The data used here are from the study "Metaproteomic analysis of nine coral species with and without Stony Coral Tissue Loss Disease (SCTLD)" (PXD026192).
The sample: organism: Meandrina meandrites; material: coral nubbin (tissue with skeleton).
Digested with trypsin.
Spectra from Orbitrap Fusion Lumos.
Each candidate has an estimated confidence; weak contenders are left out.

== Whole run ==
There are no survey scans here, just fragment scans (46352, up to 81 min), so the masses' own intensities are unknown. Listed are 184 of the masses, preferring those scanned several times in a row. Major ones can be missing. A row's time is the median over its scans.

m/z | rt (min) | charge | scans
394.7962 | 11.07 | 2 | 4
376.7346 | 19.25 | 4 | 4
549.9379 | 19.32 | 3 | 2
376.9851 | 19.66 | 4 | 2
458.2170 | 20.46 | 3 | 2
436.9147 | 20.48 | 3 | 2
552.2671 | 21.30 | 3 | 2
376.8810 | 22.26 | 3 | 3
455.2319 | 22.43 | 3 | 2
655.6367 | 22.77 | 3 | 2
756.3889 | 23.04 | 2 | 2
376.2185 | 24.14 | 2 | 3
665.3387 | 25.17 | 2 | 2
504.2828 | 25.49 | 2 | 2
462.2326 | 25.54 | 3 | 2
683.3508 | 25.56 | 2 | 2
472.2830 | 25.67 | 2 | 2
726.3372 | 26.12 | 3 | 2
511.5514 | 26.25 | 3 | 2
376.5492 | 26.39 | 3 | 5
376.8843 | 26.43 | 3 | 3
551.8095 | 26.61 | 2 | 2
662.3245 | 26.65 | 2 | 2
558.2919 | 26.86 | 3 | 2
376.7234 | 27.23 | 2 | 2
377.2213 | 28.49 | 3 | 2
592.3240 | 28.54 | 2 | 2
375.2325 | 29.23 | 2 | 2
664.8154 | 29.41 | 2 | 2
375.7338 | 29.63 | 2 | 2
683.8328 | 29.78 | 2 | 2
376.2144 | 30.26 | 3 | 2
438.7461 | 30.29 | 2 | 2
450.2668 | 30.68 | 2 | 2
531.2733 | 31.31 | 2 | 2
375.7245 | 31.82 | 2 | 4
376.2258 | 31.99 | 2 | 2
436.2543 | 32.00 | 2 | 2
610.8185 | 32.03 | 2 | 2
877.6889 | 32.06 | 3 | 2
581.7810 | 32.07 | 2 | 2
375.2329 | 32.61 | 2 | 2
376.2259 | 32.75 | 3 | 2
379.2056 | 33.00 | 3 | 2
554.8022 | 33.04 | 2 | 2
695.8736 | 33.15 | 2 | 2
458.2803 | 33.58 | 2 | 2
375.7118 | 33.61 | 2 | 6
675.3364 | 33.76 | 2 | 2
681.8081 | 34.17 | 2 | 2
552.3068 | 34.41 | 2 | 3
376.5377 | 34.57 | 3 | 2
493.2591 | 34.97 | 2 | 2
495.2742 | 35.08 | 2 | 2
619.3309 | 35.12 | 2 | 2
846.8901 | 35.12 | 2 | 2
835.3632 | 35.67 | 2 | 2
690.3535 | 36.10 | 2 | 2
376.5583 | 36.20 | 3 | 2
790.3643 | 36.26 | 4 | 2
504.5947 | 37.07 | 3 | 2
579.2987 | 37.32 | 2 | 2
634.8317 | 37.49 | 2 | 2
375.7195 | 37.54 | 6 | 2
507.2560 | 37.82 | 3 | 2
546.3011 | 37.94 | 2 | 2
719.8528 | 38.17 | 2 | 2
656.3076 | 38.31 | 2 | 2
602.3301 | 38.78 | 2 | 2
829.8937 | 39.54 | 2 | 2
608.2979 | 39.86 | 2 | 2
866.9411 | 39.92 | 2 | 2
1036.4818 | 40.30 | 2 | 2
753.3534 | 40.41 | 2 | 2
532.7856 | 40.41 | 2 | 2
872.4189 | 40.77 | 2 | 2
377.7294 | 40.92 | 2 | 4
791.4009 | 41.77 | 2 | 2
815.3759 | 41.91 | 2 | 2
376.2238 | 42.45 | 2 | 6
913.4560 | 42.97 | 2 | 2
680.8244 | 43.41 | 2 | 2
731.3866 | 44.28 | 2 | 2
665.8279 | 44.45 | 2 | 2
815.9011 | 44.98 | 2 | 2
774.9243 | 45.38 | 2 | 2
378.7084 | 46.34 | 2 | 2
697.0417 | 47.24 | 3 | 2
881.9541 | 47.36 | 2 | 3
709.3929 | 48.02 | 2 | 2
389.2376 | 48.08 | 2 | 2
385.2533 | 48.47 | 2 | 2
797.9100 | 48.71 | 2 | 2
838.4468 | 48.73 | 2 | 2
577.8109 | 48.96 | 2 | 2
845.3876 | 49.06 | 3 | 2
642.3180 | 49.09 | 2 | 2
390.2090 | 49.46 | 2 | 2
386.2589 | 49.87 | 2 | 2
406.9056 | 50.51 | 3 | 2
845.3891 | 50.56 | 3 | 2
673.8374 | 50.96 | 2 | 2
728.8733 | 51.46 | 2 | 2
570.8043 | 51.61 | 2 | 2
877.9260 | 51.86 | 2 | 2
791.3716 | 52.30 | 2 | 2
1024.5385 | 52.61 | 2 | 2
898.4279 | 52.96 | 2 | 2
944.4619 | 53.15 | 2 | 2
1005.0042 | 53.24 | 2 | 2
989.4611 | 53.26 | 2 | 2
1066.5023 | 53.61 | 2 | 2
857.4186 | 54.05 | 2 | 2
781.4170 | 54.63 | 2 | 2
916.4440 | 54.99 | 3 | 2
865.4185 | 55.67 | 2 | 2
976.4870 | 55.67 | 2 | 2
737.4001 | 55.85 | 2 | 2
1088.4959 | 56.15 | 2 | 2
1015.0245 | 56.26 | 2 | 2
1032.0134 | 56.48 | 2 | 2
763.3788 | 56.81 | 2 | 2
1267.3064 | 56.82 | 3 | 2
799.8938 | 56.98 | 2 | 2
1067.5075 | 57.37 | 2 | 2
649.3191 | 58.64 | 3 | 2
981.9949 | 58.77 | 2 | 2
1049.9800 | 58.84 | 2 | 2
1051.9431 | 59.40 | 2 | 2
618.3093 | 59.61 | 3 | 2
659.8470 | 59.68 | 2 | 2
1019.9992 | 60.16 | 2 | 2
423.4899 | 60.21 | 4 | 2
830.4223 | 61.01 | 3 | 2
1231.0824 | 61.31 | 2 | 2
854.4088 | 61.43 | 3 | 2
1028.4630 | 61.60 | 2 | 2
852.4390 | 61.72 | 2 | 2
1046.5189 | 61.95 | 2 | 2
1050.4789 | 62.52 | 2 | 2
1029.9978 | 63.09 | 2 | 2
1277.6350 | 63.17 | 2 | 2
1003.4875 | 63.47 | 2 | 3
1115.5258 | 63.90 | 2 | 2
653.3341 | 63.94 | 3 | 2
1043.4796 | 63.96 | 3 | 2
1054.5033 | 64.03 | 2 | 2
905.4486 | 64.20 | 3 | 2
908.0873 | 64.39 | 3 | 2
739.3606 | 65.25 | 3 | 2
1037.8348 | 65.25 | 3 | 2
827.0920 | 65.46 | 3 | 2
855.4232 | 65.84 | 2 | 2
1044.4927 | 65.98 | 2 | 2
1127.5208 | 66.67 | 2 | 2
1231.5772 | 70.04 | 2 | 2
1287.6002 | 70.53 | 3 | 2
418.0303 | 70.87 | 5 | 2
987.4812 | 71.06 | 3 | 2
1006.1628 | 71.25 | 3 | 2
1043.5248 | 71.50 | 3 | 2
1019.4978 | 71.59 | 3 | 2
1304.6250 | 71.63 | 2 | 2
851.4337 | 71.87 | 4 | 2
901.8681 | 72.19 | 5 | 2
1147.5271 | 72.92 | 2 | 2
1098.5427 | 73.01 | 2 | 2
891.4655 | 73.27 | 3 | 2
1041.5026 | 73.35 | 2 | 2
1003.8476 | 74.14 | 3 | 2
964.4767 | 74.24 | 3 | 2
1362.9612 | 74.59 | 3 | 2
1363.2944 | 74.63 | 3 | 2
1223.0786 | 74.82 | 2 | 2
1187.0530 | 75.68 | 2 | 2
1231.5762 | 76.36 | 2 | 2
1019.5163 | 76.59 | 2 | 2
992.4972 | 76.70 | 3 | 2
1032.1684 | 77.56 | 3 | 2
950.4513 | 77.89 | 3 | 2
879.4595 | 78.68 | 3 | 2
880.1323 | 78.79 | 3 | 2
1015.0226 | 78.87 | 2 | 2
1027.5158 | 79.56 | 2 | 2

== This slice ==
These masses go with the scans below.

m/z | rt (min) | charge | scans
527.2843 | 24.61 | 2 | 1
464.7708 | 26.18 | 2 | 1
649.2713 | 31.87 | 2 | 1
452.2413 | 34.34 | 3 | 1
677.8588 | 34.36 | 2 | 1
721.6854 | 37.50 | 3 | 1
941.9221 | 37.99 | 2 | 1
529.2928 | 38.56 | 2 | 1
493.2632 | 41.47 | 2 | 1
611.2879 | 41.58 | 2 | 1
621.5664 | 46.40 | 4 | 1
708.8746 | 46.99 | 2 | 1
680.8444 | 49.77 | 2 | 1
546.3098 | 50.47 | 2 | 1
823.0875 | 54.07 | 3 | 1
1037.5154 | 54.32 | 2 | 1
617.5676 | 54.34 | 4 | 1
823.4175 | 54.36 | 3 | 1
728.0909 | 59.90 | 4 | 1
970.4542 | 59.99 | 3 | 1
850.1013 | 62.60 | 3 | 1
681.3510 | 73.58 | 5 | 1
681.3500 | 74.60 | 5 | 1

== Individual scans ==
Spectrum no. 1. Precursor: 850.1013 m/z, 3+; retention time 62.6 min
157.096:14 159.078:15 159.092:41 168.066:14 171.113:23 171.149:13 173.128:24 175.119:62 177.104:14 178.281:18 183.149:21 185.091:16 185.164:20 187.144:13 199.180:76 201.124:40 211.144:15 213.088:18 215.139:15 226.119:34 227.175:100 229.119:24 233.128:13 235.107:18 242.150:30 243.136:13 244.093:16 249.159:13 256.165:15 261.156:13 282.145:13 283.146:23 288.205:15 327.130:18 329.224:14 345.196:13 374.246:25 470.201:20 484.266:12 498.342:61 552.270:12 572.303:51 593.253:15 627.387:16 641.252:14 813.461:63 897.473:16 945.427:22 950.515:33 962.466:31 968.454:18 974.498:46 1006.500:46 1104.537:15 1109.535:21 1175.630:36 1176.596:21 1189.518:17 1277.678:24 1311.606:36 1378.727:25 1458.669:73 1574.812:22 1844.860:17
Assignment: LLFYPGAFNM(ox)TTGPAHWEPLIR picked at isotope +1
Assignment confidence: 50%
Next best: LLFYPGAFN(deam)M(ox)TTGPAHWEPLIR (35%); another sequence or form (15%)
Fragment annotation (first sequence): 175.119 = y1 | 288.205 = y2 | 498.342 = y4 | 627.387 = y5 | 813.461 = y6 | 950.515 = y7 | 1175.630 = y10 | 227.175 = b2 | 374.246 = b3 | 1574.812 = y14-CH4SO | 1006.500 = b9-NH3 | 199.180 = a2 | 226.119 = internal-PGA | 159.092 = immonium W

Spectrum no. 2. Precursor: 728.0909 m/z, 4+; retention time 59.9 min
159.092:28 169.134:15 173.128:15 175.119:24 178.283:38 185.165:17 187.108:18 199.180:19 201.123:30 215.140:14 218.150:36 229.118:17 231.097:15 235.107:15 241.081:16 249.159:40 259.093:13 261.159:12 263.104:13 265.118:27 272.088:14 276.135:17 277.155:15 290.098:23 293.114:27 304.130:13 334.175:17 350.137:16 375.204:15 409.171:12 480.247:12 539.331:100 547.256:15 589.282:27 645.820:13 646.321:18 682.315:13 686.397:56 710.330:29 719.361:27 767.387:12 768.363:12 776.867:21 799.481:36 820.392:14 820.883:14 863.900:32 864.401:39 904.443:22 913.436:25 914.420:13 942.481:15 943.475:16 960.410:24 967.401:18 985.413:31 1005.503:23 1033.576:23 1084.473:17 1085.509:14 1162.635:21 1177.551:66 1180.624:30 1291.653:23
Assignment: YLGYTEEEVVSSDFIGDTHSSIFDAK
Assignment confidence: 99%
Next best: n/a
Fragment annotation: 218.150 = y2 | 480.247 = y4 | 767.387 = y7 | 904.443 = y8 | 1005.503 = y9 | 1177.551 = y11 | 589.282 = y11²⁺ | 645.820 = y12²⁺ | 719.361 = y13²⁺ | 776.867 = y14²⁺ | 820.392 = y15²⁺ | 547.256 = y15³⁺ | 863.900 = y16²⁺ | 913.436 = y17²⁺ | 277.155 = b2 | 334.175 = b3 | 985.413 = b8 | 1084.473 = b9 | 201.123 = y2-NH3 | 768.363 = y14-NH3²⁺ | 967.401 = b8-H2O | 249.159 = a2 | 272.088 = internal-SSD-H2O | 290.098 = internal-SSD | 350.137 = internal-SDF | 646.321 = y12²⁺ iso1 | 864.401 = y16²⁺ iso1

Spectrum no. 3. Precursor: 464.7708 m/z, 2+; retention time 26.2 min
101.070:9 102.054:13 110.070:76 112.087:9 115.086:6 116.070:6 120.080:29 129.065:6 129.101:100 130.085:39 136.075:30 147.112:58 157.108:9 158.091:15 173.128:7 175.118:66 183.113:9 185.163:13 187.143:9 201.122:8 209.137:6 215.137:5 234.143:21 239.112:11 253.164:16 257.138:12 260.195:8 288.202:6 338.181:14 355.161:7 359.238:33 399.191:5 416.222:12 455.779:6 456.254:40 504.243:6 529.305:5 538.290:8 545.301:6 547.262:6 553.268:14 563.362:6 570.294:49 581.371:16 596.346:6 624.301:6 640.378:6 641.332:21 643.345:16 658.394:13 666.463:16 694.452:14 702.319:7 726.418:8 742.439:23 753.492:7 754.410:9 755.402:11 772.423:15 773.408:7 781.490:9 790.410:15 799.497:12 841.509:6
Assignment: RNLADALR
Assignment confidence: 95%
Next best: n/a
Fragment annotation: 175.118 = y1 | 288.202 = y2 | 359.238 = y3 | 545.301 = y5 | 772.423 = y7 | 570.294 = b5 | 641.332 = b6 | 754.410 = b7 | 157.108 = y1-H2O | 158.091 = y1-NH3 | 640.378 = y6-H2O | 755.402 = y7-NH3 | 553.268 = b5-NH3 | 624.301 = b6-NH3 | 726.418 = a7 | 456.254 = prec-NH3²⁺ | 112.087 = immonium R-NH3

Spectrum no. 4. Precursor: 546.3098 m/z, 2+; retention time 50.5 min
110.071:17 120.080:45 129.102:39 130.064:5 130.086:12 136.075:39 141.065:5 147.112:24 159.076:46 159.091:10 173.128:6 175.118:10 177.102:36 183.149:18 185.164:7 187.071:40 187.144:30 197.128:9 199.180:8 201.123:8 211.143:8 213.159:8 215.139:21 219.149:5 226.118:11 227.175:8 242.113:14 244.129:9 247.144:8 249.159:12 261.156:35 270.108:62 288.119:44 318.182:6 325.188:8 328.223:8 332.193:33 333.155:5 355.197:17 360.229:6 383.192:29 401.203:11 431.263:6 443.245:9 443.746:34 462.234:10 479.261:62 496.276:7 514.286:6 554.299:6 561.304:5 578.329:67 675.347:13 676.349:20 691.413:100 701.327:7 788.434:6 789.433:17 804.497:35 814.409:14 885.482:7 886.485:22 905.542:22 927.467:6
Assignment: DATLLVFANK
Assignment confidence: 99%
Next best: n/a
Fragment annotation: 147.112 = y1 | 261.156 = y2 | 332.193 = y3 | 479.261 = y4 | 578.329 = y5 | 691.413 = y6 | 804.497 = y7 | 905.542 = y8 | 187.071 = b2 | 288.119 = b3 | 401.203 = b4 | 514.286 = b5 | 129.102 = y1-H2O | 130.086 = y1-NH3 | 244.129 = y2-NH3 | 462.234 = y4-NH3 | 561.304 = y5-NH3 | 270.108 = b3-H2O | 383.192 = b4-H2O | 496.276 = b5-H2O | 159.076 = a2 | 185.164 = internal-LV-CO | 187.144 = internal-TL-CO | 197.128 = internal-TL-H2O | 199.180 = internal-LL-CO | 213.159 = internal-LV | 215.139 = internal-TL | 219.149 = internal-VF-CO | 227.175 = internal-LL | 247.144 = internal-VF | 318.182 = internal-VFA | 328.223 = internal-TLL | 333.155 = internal-FAN | 360.229 = internal-LVF | 431.263 = internal-LVFA | 120.080 = immonium F

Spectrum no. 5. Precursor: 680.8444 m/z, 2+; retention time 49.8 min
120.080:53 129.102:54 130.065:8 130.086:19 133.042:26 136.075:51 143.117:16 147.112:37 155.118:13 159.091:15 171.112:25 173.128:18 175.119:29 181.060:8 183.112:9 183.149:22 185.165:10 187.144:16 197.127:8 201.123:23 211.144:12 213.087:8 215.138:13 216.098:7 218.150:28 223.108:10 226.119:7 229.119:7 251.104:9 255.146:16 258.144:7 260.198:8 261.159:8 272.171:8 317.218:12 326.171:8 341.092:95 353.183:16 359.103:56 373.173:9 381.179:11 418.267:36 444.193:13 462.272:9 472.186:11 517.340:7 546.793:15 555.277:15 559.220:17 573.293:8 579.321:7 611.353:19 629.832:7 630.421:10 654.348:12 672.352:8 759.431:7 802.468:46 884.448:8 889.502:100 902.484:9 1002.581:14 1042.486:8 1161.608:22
Assignment: (pyro)-QSC(cam)VTGDLVTVAK
Assignment confidence: 99%
Next best: n/a
Fragment annotation: 147.112 = y1 | 218.150 = y2 | 317.218 = y3 | 418.267 = y4 | 517.340 = y5 | 630.421 = y6 | 802.468 = y8 | 1002.581 = y10 | 359.103 = b3 | 559.220 = b5 | 129.102 = y1-H2O | 130.086 = y1-NH3 | 201.123 = y2-NH3 | 573.293 = y11-NH3²⁺ | 181.060 = b2-H2O | 341.092 = b3-H2O | 258.144 = internal-VTG | 373.173 = internal-VTGD | 133.042 = immonium C(cam)

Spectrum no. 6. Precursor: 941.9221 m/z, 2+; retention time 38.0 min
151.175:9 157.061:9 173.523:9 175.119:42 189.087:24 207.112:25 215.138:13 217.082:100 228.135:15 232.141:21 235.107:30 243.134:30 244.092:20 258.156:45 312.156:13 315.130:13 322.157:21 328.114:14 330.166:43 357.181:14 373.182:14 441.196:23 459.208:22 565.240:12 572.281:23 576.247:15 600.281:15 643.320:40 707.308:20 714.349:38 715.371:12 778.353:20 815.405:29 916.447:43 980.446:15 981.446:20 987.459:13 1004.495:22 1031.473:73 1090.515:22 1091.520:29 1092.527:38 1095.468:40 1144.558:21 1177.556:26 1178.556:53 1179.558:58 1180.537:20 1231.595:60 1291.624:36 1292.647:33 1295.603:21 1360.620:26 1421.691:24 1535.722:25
Assignment: SELEESIDTTAAAQDM(ox)R
Assignment confidence: 99%
Next best: n/a
Fragment annotation: 175.119 = y1 | 322.157 = y2 | 565.240 = y4 | 707.308 = y6 | 778.353 = y7 | 980.446 = y9 | 1095.468 = y10 | 1295.603 = y12 | 217.082 = b2 | 330.166 = b3 | 459.208 = b4 | 258.156 = y2-CH4SO | 373.182 = y3-CH4SO | 572.281 = y5-CH4SO | 643.320 = y6-CH4SO | 714.349 = y7-CH4SO | 815.405 = y8-CH4SO | 916.447 = y9-CH4SO | 1031.473 = y10-CH4SO | 1144.558 = y11-CH4SO | 1231.595 = y12-CH4SO | 312.156 = b3-H2O | 441.196 = b4-H2O | 189.087 = a2 | 315.130 = internal-AQD

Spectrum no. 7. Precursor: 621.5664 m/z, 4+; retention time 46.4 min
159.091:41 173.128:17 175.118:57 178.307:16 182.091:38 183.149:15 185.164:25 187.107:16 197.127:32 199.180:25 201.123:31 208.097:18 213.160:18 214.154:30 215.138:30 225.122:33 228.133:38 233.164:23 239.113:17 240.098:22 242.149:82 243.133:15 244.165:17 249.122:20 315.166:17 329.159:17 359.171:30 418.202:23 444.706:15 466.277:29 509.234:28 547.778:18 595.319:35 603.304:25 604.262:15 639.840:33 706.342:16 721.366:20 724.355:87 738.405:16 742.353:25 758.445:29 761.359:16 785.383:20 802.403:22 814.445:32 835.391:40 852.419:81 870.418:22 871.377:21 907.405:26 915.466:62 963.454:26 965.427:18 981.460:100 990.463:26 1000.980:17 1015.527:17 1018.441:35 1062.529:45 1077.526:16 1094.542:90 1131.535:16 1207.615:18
Assignment: LQQLFNHTM(ox)FILEQEEYRK
Assignment confidence: 99%
Next best: n/a
Fragment annotation: 466.277 = y3 | 595.319 = y4 | 724.355 = y5 | 852.419 = y6 | 981.460 = y7 | 1094.542 = y8 | 547.778 = y8²⁺ | 1207.615 = y9 | 870.418 = y13²⁺ | 1000.980 = y15²⁺ | 242.149 = b2 | 706.342 = y5-H2O | 835.391 = y6-NH3 | 418.202 = y6-NH3²⁺ | 963.454 = y7-H2O | 1077.526 = y8-NH3 | 225.122 = b2-NH3 | 214.154 = a2 | 215.138 = internal-LE-CO | 239.113 = internal-HT | 243.133 = internal-LE

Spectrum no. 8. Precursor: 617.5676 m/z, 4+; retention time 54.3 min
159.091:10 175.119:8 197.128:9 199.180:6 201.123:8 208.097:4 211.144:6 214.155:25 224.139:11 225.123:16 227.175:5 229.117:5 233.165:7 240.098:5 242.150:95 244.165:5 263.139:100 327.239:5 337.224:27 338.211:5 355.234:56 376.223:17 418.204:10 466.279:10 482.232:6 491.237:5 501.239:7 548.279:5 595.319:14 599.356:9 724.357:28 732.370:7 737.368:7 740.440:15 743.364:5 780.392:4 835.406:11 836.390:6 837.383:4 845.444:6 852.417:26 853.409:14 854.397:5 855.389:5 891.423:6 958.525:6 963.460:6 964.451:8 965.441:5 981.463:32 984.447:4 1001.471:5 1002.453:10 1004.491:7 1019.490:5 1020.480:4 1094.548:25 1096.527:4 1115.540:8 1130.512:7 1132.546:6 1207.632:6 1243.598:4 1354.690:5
Compared with scan 7, the neutral mass is about 16.00 Da lighter. Recurring here: scan 7's b2, y3, y4, y5, y6, y7, y8 and y9.
Assignment: LQQLFNHTMFILEQEEYRK
Assignment confidence: 98%
Next best: n/a
Fragment annotation: 466.279 = y3 | 595.319 = y4 | 724.357 = y5 | 852.417 = y6 | 981.463 = y7 | 491.237 = y7²⁺ | 1094.548 = y8 | 1207.632 = y9 | 1354.690 = y10 | 743.364 = y11²⁺ | 242.150 = b2 | 835.406 = y6-NH3 | 418.204 = y6-NH3²⁺ | 963.460 = y7-H2O | 964.451 = y7-NH3 | 482.232 = y7-H2O²⁺ | 853.409 = y13-H2O²⁺ | 224.139 = b2-H2O | 225.123 = b2-NH3 | 1096.527 = b9-NH3 | 548.279 = b9-H2O²⁺ | 1243.598 = b10-NH3 | 214.155 = a2 | 199.180 = internal-IL-CO | 227.175 = internal-IL

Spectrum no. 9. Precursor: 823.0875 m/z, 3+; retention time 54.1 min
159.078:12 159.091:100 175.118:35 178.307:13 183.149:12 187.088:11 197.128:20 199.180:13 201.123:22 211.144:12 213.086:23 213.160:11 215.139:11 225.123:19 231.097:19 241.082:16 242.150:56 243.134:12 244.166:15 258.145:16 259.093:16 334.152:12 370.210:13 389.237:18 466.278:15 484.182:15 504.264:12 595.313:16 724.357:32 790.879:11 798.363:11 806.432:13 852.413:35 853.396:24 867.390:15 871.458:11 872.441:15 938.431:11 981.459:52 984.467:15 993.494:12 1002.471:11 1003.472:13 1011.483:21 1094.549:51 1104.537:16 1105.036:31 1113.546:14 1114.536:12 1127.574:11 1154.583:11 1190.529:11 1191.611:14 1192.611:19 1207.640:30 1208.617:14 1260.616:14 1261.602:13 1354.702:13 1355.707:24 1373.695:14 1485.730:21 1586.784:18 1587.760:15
Same neutral mass as scan 8, in a different charge state and at about the same time. Recurring here: that scan's y3, y4, y5, y6, y7, y8, y9 and y10.
Assignment: LQQLFNHTMFILEQEEYRK
Assignment confidence: 99%
Next best: n/a
Fragment annotation: 466.278 = y3 | 595.313 = y4 | 724.357 = y5 | 852.413 = y6 | 981.459 = y7 | 1094.549 = y8 | 1207.640 = y9 | 1354.702 = y10 | 1485.730 = y11 | 1586.784 = y12 | 242.150 = b2 | 370.210 = b3 | 1113.546 = b9 | 1260.616 = b10 | 1373.695 = b11 | 872.441 = b14²⁺ | 984.467 = y15-NH3²⁺ | 1104.537 = y17-H2O²⁺ | 1105.036 = y17-NH3²⁺ | 225.123 = b2-NH3 | 1355.707 = b11-H2O | 215.139 = internal-LE-CO | 231.097 = internal-EE-CO | 241.082 = internal-EE-H2O | 243.134 = internal-LE | 259.093 = internal-EE

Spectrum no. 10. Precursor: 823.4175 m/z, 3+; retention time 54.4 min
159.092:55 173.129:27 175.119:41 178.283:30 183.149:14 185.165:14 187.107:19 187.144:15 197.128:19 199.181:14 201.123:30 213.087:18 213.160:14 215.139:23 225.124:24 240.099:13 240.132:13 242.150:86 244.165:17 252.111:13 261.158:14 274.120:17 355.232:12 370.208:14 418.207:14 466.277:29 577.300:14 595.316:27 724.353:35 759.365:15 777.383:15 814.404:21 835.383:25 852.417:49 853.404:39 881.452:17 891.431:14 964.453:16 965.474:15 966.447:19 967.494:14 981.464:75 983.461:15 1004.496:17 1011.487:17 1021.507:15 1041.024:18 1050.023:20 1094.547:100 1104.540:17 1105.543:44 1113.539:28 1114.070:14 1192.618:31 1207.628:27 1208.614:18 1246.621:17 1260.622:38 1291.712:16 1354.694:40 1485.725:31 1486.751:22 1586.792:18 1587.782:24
Assignment: LQQLFNHTMFILEQEEYRK picked at isotope +1
Assignment confidence: 60%
Next best: LQQLFN(deam)HTMFILEQEEYRK (35%)
Fragment annotation (first sequence): 466.277 = y3 | 595.316 = y4 | 724.353 = y5 | 852.417 = y6 | 981.464 = y7 | 1094.547 = y8 | 1207.628 = y9 | 1354.694 = y10 | 1485.725 = y11 | 1586.792 = y12 | 242.150 = b2 | 370.208 = b3 | 881.452 = b7 | 1113.539 = b9 | 1260.622 = b10 | 577.300 = y4-H2O | 835.383 = y6-NH3 | 418.207 = y6-NH3²⁺ | 964.453 = y7-NH3 | 1041.024 = y16-NH3²⁺ | 1104.540 = y17-H2O²⁺ | 225.124 = b2-NH3 | 965.474 = b8-NH3 | 252.111 = internal-NH | 261.158 = internal-LF

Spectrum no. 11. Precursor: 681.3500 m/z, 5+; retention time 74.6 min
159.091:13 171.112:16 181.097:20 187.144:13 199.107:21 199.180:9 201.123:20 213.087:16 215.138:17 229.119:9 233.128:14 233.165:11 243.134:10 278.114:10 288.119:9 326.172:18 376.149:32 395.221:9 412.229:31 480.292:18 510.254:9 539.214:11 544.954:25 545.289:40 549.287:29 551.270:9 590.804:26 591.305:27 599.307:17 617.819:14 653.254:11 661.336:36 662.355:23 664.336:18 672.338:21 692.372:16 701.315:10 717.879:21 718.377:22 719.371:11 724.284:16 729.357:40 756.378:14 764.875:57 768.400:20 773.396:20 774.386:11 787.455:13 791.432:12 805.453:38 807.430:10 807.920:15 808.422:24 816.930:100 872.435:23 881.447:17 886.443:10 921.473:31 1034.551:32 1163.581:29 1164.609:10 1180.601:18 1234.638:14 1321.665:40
Assignment: KHTLPDLPYDYDALQPTISAEIMQLHHQK
Assignment confidence: 99%
Next best: n/a
Fragment annotation: 412.229 = y3 | 549.287 = y4 | 921.473 = y7 | 1034.551 = y8 | 1234.638 = y10 | 617.819 = y10²⁺ | 1321.665 = y11 | 661.336 = y11²⁺ | 717.879 = y12²⁺ | 768.400 = y13²⁺ | 816.930 = y14²⁺ | 544.954 = y14³⁺ | 480.292 = b4 | 692.372 = b6 | 805.453 = b7 | 1180.601 = b10 | 590.804 = b10²⁺ | 672.338 = b11²⁺ | 773.396 = y6-NH3 | 807.920 = y14-H2O²⁺ | 808.422 = y14-NH3²⁺ | 872.435 = y15-NH3²⁺ | 171.112 = internal-PT-CO | 181.097 = internal-PT-H2O | 187.144 = internal-TL-CO | 199.107 = internal-PT | 201.123 = internal-IS | 213.087 = internal-PD | 215.138 = internal-TL | 229.119 = internal-DL | 243.134 = internal-EI | 288.119 = internal-SAE | 326.172 = internal-LPD | 376.149 = internal-PYD | 539.214 = internal-PYDY | 599.307 = internal-PTISAE | 701.315 = internal-PDLPYD | 545.289 = y14³⁺ iso1 | 591.305 = b10²⁺ iso1 | 718.377 = y12²⁺ iso1

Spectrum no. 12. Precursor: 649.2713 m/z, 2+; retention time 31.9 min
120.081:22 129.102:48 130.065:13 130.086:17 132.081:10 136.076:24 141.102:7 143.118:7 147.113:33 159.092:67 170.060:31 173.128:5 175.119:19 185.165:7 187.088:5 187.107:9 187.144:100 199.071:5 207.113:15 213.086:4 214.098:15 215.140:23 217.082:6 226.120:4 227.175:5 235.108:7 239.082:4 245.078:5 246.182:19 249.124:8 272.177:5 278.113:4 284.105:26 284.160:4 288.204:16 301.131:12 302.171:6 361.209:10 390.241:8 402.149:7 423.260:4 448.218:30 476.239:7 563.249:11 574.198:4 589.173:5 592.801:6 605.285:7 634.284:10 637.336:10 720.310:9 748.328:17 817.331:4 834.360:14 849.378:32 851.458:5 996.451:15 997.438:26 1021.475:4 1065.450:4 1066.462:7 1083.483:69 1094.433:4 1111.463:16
Assignment: WNYNDEDDVK
Assignment confidence: 99%
Next best: n/a
Fragment annotation: 147.113 = y1 | 246.182 = y2 | 361.209 = y3 | 476.239 = y4 | 605.285 = y5 | 720.310 = y6 | 834.360 = y7 | 997.438 = y8 | 1111.463 = y9 | 301.131 = b2 | 129.102 = y1-H2O | 130.086 = y1-NH3 | 817.331 = y7-NH3 | 1094.433 = y9-NH3 | 284.105 = b2-NH3 | 136.076 = immonium Y | 159.092 = immonium W

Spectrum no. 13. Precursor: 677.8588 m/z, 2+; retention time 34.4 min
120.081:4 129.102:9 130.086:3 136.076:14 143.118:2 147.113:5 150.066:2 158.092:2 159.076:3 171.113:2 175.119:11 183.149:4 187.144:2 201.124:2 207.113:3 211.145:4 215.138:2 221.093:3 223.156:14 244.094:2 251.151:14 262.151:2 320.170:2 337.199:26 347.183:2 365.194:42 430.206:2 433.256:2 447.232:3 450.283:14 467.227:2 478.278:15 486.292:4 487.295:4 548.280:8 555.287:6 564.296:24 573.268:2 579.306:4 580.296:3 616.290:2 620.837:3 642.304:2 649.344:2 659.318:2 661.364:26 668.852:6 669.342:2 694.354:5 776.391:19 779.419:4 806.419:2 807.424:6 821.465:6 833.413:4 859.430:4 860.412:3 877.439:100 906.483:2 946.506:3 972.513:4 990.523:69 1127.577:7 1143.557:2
Assignment: GGLHITDITNASR
Assignment confidence: 99%
Next best: n/a
Fragment annotation: 175.119 = y1 | 262.151 = y2 | 447.232 = y4 | 548.280 = y5 | 661.364 = y6 | 776.391 = y7 | 877.439 = y8 | 990.523 = y9 | 1127.577 = y10 | 564.296 = y10²⁺ | 620.837 = y11²⁺ | 649.344 = y12²⁺ | 365.194 = b4 | 478.278 = b5 | 694.354 = b7 | 158.092 = y1-NH3 | 430.206 = y4-NH3 | 859.430 = y8-H2O | 860.412 = y8-NH3 | 972.513 = y9-H2O | 555.287 = y10-H2O²⁺ | 347.183 = b4-H2O | 337.199 = a4 | 450.283 = a5 | 668.852 = prec-H2O²⁺ | 669.342 = prec-NH3²⁺ | 143.118 = internal-GL-CO | 159.076 = internal-AS | 171.113 = internal-GL | 187.144 = internal-IT-CO | 215.138 = internal-IT | 223.156 = internal-LH-CO | 251.151 = internal-LH | 467.227 = internal-HITD

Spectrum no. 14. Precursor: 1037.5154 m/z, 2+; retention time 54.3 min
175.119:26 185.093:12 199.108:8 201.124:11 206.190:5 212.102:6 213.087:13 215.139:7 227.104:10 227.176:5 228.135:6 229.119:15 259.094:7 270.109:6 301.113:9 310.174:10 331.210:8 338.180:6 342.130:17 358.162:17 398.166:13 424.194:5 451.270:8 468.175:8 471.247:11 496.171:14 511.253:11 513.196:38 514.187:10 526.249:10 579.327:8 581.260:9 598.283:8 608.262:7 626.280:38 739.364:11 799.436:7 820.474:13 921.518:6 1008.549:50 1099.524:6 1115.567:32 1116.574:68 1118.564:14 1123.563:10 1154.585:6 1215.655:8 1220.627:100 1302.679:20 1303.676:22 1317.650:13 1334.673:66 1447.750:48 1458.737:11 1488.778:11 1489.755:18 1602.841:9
Assignment: DPEGNIIDPDSTGAIQLYR
Assignment confidence: 90%
Next best: n/a
Fragment annotation: 175.119 = y1 | 338.180 = y2 | 451.270 = y3 | 579.327 = y4 | 820.474 = y7 | 921.518 = y8 | 1008.549 = y9 | 1123.563 = y10 | 1220.627 = y11 | 213.087 = b2 | 342.130 = b3 | 513.196 = b5 | 626.280 = b6 | 739.364 = b7 | 1317.650 = y12-H2O | 496.171 = b5-NH3 | 608.262 = b6-H2O | 185.093 = a2 | 598.283 = a6 | 199.108 = internal-PE-CO | 201.124 = internal-ID-CO | 227.104 = internal-PE | 227.176 = internal-II | 228.135 = internal-NI | 229.119 = internal-ID | 301.113 = internal-EGN | 398.166 = internal-PEGN | 511.253 = internal-PEGNI

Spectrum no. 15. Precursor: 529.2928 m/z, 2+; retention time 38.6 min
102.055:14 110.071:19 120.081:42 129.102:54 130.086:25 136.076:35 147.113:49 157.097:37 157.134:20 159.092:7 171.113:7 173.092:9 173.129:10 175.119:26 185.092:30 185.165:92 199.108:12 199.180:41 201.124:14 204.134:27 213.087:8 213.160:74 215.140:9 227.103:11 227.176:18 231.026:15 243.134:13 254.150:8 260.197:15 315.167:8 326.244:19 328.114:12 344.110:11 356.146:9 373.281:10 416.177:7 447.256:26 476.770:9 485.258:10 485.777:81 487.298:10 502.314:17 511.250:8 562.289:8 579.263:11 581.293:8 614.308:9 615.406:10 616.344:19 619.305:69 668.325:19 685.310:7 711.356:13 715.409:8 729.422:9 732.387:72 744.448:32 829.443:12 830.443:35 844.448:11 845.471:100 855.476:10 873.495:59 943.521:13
Assignment: SPEEIELIK
Assignment confidence: 99%
Next best: n/a
Fragment annotation: 147.113 = y1 | 260.197 = y2 | 373.281 = y3 | 615.406 = y5 | 744.448 = y6 | 873.495 = y7 | 485.777 = y8²⁺ | 185.092 = b2 | 685.310 = b6 | 129.102 = y1-H2O | 130.086 = y1-NH3 | 855.476 = y7-H2O | 476.770 = y8-H2O²⁺ | 157.097 = a2 | 356.146 = internal-PEE | 485.258 = internal-EIEL | 711.356 = internal-PEEIEL | 102.055 = immonium E

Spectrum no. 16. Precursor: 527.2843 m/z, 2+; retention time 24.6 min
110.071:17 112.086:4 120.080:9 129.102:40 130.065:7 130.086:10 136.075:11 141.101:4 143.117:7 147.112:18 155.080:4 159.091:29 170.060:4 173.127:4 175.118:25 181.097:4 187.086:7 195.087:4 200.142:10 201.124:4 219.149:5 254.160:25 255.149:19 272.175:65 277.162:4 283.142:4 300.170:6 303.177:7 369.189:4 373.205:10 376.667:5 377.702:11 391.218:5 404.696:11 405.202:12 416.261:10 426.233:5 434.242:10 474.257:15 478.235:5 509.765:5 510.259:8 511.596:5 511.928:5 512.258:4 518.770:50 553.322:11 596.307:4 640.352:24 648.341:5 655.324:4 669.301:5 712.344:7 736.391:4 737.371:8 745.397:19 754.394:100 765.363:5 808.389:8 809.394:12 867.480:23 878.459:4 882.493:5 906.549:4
Assignment: WINSHLQR
Assignment confidence: 99%
Next best: n/a
Fragment annotation: 175.118 = y1 | 303.177 = y2 | 416.261 = y3 | 553.322 = y4 | 277.162 = y4²⁺ | 640.352 = y5 | 754.394 = y6 | 377.702 = y6²⁺ | 867.480 = y7 | 434.242 = y7²⁺ | 300.170 = b2 | 736.391 = y6-H2O | 737.371 = y6-NH3 | 369.189 = y6-NH3²⁺ | 272.175 = a2 | 518.770 = prec-NH3²⁺ | 110.071 = immonium H | 112.086 = immonium R-NH3 | 159.091 = immonium W

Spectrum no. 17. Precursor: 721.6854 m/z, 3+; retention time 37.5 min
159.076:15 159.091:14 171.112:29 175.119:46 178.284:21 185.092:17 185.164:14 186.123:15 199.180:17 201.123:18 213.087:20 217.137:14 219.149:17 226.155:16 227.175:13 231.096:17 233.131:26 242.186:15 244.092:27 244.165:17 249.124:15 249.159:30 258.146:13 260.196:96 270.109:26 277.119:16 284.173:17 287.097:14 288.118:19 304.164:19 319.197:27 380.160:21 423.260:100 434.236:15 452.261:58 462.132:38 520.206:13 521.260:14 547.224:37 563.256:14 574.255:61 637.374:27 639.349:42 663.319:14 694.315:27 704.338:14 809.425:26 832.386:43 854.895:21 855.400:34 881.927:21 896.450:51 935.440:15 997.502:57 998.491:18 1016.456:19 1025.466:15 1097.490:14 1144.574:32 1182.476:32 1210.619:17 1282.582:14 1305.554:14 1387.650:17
Assignment: IGTEVFENEFTSGDGKPAHK
Assignment confidence: 99%
Next best: n/a
Fragment annotation: 284.173 = y2 | 452.261 = y4 | 637.374 = y6 | 319.197 = y6²⁺ | 809.425 = y8 | 896.450 = y9 | 997.502 = y10 | 1144.574 = y11 | 1387.650 = y13 | 832.386 = y15²⁺ | 881.927 = y16²⁺ | 1025.466 = y19²⁺ | 171.112 = b2 | 1016.456 = y19-H2O²⁺ | 244.165 = a3 | 270.109 = internal-GTE-H2O | 288.118 = internal-GTE | 520.206 = internal-FENE

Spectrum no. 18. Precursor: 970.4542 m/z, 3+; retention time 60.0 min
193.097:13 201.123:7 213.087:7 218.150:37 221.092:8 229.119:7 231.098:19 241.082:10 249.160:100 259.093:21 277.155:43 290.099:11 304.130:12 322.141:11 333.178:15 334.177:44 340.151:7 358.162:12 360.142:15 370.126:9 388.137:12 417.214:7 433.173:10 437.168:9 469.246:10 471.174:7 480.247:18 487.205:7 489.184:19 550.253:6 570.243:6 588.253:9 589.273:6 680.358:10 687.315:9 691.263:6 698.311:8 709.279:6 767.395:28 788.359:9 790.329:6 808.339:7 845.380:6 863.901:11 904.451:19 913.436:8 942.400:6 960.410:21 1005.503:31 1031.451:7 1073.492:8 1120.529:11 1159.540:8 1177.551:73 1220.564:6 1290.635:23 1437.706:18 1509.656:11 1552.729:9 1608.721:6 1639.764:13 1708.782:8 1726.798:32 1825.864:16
Same neutral mass as scan 2, at another charge and at about the same time. The peaks in common include scan 2's y4, y7, y8, y9, y11, y11²⁺, y16²⁺ and y17²⁺.
Assignment: YLGYTEEEVVSSDFIGDTHSSIFDAK
Assignment confidence: 99%
Next best: n/a
Fragment annotation: 218.150 = y2 | 333.178 = y3 | 480.247 = y4 | 680.358 = y6 | 767.395 = y7 | 904.451 = y8 | 1005.503 = y9 | 1120.529 = y10 | 1177.551 = y11 | 589.273 = y11²⁺ | 1290.635 = y12 | 1437.706 = y13 | 1552.729 = y14 | 1639.764 = y15 | 1726.798 = y16 | 863.901 = y16²⁺ | 1825.864 = y17 | 913.436 = y17²⁺ | 277.155 = b2 | 334.177 = b3 | 201.123 = y2-NH3 | 1159.540 = y11-H2O | 1708.782 = y16-H2O | 249.160 = a2 | 193.097 = internal-GY-CO | 213.087 = internal-TE-H2O | 221.092 = internal-GY | 229.119 = internal-EV | 231.098 = internal-TE | 241.082 = internal-EE-H2O | 259.093 = internal-EE | 290.099 = internal-SSD | 304.130 = internal-GYT-H2O | 322.141 = internal-GYT | 340.151 = internal-EEV-H2O | 358.162 = internal-EEV | 360.142 = internal-TEE | 370.126 = internal-EEE-H2O | 388.137 = internal-EEE | 437.168 = internal-SSDF | 487.205 = internal-EEEV | 489.184 = internal-TEEE

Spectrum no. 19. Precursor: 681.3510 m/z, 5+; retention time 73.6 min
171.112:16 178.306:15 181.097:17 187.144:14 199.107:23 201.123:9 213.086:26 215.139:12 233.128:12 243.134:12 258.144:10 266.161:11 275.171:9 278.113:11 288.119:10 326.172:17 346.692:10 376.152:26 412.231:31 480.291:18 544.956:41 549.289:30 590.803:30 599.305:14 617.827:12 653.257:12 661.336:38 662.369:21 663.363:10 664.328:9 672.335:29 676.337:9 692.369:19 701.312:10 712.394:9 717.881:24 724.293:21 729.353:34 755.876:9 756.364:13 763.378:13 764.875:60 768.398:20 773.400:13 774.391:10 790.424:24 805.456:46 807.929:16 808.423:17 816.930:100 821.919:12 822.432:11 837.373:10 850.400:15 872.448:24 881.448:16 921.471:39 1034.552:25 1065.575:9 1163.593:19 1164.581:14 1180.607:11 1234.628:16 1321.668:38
The same precursor as scan 11. Recurring here: scan 11's y10, y10²⁺, y11, y11²⁺, y12²⁺, y13²⁺, y14²⁺ and y14³⁺.
Assignment: KHTLPDLPYDYDALQPTISAEIMQLHHQK
Assignment confidence: 99%
Next best: n/a
Fragment annotation: 275.171 = y2 | 412.231 = y3 | 549.289 = y4 | 662.369 = y5 | 790.424 = y6 | 921.471 = y7 | 1034.552 = y8 | 1163.593 = y9 | 1234.628 = y10 | 617.827 = y10²⁺ | 1321.668 = y11 | 661.336 = y11²⁺ | 717.881 = y12²⁺ | 768.398 = y13²⁺ | 816.930 = y14²⁺ | 544.956 = y14³⁺ | 266.161 = b2 | 480.291 = b4 | 692.369 = b6 | 346.692 = b6²⁺ | 805.456 = b7 | 1065.575 = b9 | 1180.607 = b10 | 590.803 = b10²⁺ | 672.335 = b11²⁺ | 821.919 = b14²⁺ | 258.144 = y2-NH3 | 773.400 = y6-NH3 | 807.929 = y14-H2O²⁺ | 808.423 = y14-NH3²⁺ | 872.448 = y15-NH3²⁺ | 756.364 = b13-H2O²⁺ | 171.112 = internal-PT-CO | 181.097 = internal-PT-H2O | 187.144 = internal-TL-CO | 199.107 = internal-PT | 201.123 = internal-IS | 213.086 = internal-PD | 215.139 = internal-TL | 243.134 = internal-EI | 288.119 = internal-SAE | 326.172 = internal-LPD | 376.152 = internal-PYD | 599.305 = internal-PTISAE | 701.312 = internal-PDLPYD

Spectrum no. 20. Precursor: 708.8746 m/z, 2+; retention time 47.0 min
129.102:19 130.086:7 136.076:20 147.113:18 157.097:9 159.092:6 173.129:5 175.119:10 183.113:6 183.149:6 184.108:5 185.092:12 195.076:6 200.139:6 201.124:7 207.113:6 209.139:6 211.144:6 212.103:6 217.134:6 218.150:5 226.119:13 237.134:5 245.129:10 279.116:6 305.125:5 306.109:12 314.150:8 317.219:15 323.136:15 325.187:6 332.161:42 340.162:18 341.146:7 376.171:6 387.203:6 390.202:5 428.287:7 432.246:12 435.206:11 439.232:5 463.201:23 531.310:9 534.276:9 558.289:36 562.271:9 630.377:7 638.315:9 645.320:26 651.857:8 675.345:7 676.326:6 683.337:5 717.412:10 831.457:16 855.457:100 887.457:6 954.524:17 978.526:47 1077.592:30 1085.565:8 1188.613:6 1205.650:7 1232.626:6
Assignment: NPQVFNSVVDGLK
Assignment confidence: 90%
Next best: n/a
Fragment annotation: 147.113 = y1 | 317.219 = y3 | 432.246 = y4 | 531.310 = y5 | 630.377 = y6 | 717.412 = y7 | 831.457 = y8 | 978.526 = y9 | 1077.592 = y10 | 1205.650 = y11 | 651.857 = y12²⁺ | 212.103 = b2 | 340.162 = b3 | 439.232 = b4 | 129.102 = y1-H2O | 130.086 = y1-NH3 | 1188.613 = y11-NH3 | 195.076 = b2-NH3 | 323.136 = b3-NH3 | 184.108 = a2 | 325.187 = internal-PQV
Another precursor seems to contribute: SPFMVPISPAGDAK (2+), giving 185.092 = b2 | 218.150 = y2 | 332.161 = b3 | 463.201 = b4 | 558.289 = y6 | 562.271 = b5 | 645.320 = y7 | 855.457 = y9 | 954.524 = y10 | 1085.565 = y11 | 1232.626 = y12

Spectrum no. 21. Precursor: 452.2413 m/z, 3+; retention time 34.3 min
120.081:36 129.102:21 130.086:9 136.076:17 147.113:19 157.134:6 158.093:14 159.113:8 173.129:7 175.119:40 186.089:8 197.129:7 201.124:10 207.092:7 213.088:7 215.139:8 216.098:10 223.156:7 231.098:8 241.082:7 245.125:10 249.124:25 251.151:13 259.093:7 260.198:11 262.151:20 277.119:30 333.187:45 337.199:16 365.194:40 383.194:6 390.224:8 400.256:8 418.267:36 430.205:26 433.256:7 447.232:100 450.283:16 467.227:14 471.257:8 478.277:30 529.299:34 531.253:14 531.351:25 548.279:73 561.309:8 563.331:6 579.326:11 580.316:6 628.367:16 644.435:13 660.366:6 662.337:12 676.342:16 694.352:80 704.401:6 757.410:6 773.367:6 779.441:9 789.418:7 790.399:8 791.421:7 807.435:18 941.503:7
The same neutral mass as scan 13, in a different charge state and at about the same time. Shared peaks include that scan's b4, b5, b7, y1, y2, y4 and y5.
Assignment: GGLHITDITNASR
Assignment confidence: 99%
Next best: n/a
Fragment annotation: 175.119 = y1 | 262.151 = y2 | 333.187 = y3 | 447.232 = y4 | 548.279 = y5 | 365.194 = b4 | 478.277 = b5 | 579.326 = b6 | 694.352 = b7 | 807.435 = b8 | 158.093 = y1-NH3 | 245.125 = y2-NH3 | 430.205 = y4-NH3 | 531.253 = y5-NH3 | 561.309 = b6-H2O | 676.342 = b7-H2O | 789.418 = b8-H2O | 337.199 = a4 | 450.283 = a5 | 779.441 = a8 | 186.089 = internal-NA | 197.129 = internal-IT-H2O | 215.139 = internal-IT | 216.098 = internal-TN | 223.156 = internal-LH-CO | 251.151 = internal-LH | 467.227 = internal-HITD

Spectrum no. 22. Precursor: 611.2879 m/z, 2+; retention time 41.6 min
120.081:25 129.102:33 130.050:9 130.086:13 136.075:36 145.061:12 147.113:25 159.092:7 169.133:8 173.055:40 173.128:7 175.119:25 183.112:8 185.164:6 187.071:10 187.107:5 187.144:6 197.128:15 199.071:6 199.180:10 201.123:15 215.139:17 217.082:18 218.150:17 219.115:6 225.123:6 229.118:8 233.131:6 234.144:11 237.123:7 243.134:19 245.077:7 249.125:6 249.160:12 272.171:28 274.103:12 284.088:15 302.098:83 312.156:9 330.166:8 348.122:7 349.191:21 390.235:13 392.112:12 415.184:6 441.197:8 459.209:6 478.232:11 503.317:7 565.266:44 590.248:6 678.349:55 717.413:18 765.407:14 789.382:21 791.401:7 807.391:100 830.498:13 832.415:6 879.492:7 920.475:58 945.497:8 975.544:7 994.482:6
Assignment: DGEIELSEMAK
Assignment confidence: 99%
Next best: n/a
Fragment annotation: 147.113 = y1 | 218.150 = y2 | 349.191 = y3 | 478.232 = y4 | 565.266 = y5 | 678.349 = y6 | 807.391 = y7 | 920.475 = y8 | 173.055 = b2 | 302.098 = b3 | 415.184 = b4 | 129.102 = y1-H2O | 130.086 = y1-NH3 | 201.123 = y2-NH3 | 789.382 = y7-H2O | 284.088 = b3-H2O | 145.061 = a2 | 274.103 = a3 | 187.071 = internal-GE | 199.071 = internal-SE-H2O | 215.139 = internal-EI-CO | 217.082 = internal-SE | 225.123 = internal-EI-H2O | 243.134 = internal-EI | 312.156 = internal-ELS-H2O | 330.166 = internal-ELS | 348.122 = internal-SEM | 459.209 = internal-ELSE

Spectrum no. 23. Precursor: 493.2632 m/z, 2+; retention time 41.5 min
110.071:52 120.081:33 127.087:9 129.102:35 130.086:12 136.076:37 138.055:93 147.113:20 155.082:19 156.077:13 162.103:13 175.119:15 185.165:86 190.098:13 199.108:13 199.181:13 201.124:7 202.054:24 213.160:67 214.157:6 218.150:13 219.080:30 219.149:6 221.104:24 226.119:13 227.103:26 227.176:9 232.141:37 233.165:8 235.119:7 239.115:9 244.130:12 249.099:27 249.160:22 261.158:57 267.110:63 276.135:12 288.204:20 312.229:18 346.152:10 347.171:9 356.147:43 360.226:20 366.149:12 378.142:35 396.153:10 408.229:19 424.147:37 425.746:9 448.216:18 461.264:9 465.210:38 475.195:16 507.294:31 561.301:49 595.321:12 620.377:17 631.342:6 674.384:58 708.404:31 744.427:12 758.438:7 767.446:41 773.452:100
Assignment: AM(ox)FLFVNK
Assignment confidence: 99%
Next best: n/a
Fragment annotation: 147.113 = y1 | 261.158 = y2 | 360.226 = y3 | 507.294 = y4 | 620.377 = y5 | 767.446 = y6 | 219.080 = b2 | 366.149 = b3 | 129.102 = y1-H2O | 130.086 = y1-NH3 | 244.130 = y2-NH3 | 155.082 = b2-CH4SO | 461.264 = prec-CH4SO²⁺ | 120.081 = immonium F

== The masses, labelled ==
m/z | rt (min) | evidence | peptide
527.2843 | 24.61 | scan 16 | WINSHLQR
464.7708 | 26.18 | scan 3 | RNLADALR
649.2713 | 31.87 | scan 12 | WNYNDEDDVK
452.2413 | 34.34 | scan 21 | GGLHITDITNASR
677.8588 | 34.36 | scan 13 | GGLHITDITNASR
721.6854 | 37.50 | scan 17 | IGTEVFENEFTSGDGKPAHK
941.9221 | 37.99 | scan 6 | SELEESIDTTAAAQDM(ox)R
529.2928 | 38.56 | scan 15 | SPEEIELIK
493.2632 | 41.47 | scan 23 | AM(ox)FLFVNK
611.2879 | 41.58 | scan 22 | DGEIELSEMAK
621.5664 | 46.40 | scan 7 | LQQLFNHTM(ox)FILEQEEYRK
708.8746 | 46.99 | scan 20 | NPQVFNSVVDGLK
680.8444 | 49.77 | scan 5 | (pyro)-QSC(cam)VTGDLVTVAK
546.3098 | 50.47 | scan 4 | DATLLVFANK
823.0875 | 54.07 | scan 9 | LQQLFNHTMFILEQEEYRK
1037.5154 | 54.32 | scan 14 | DPEGNIIDPDSTGAIQLYR
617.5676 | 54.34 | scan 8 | LQQLFNHTMFILEQEEYRK
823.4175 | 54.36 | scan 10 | LQQLFNHTMFILEQEEYRK picked at isotope +1 (uncertain)
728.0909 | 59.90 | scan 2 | YLGYTEEEVVSSDFIGDTHSSIFDAK
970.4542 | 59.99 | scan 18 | YLGYTEEEVVSSDFIGDTHSSIFDAK
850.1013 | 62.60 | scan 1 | LLFYPGAFNM(ox)TTGPAHWEPLIR picked at isotope +1 (uncertain)
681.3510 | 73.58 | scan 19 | KHTLPDLPYDYDALQPTISAEIMQLHHQK
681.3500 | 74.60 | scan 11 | KHTLPDLPYDYDALQPTISAEIMQLHHQK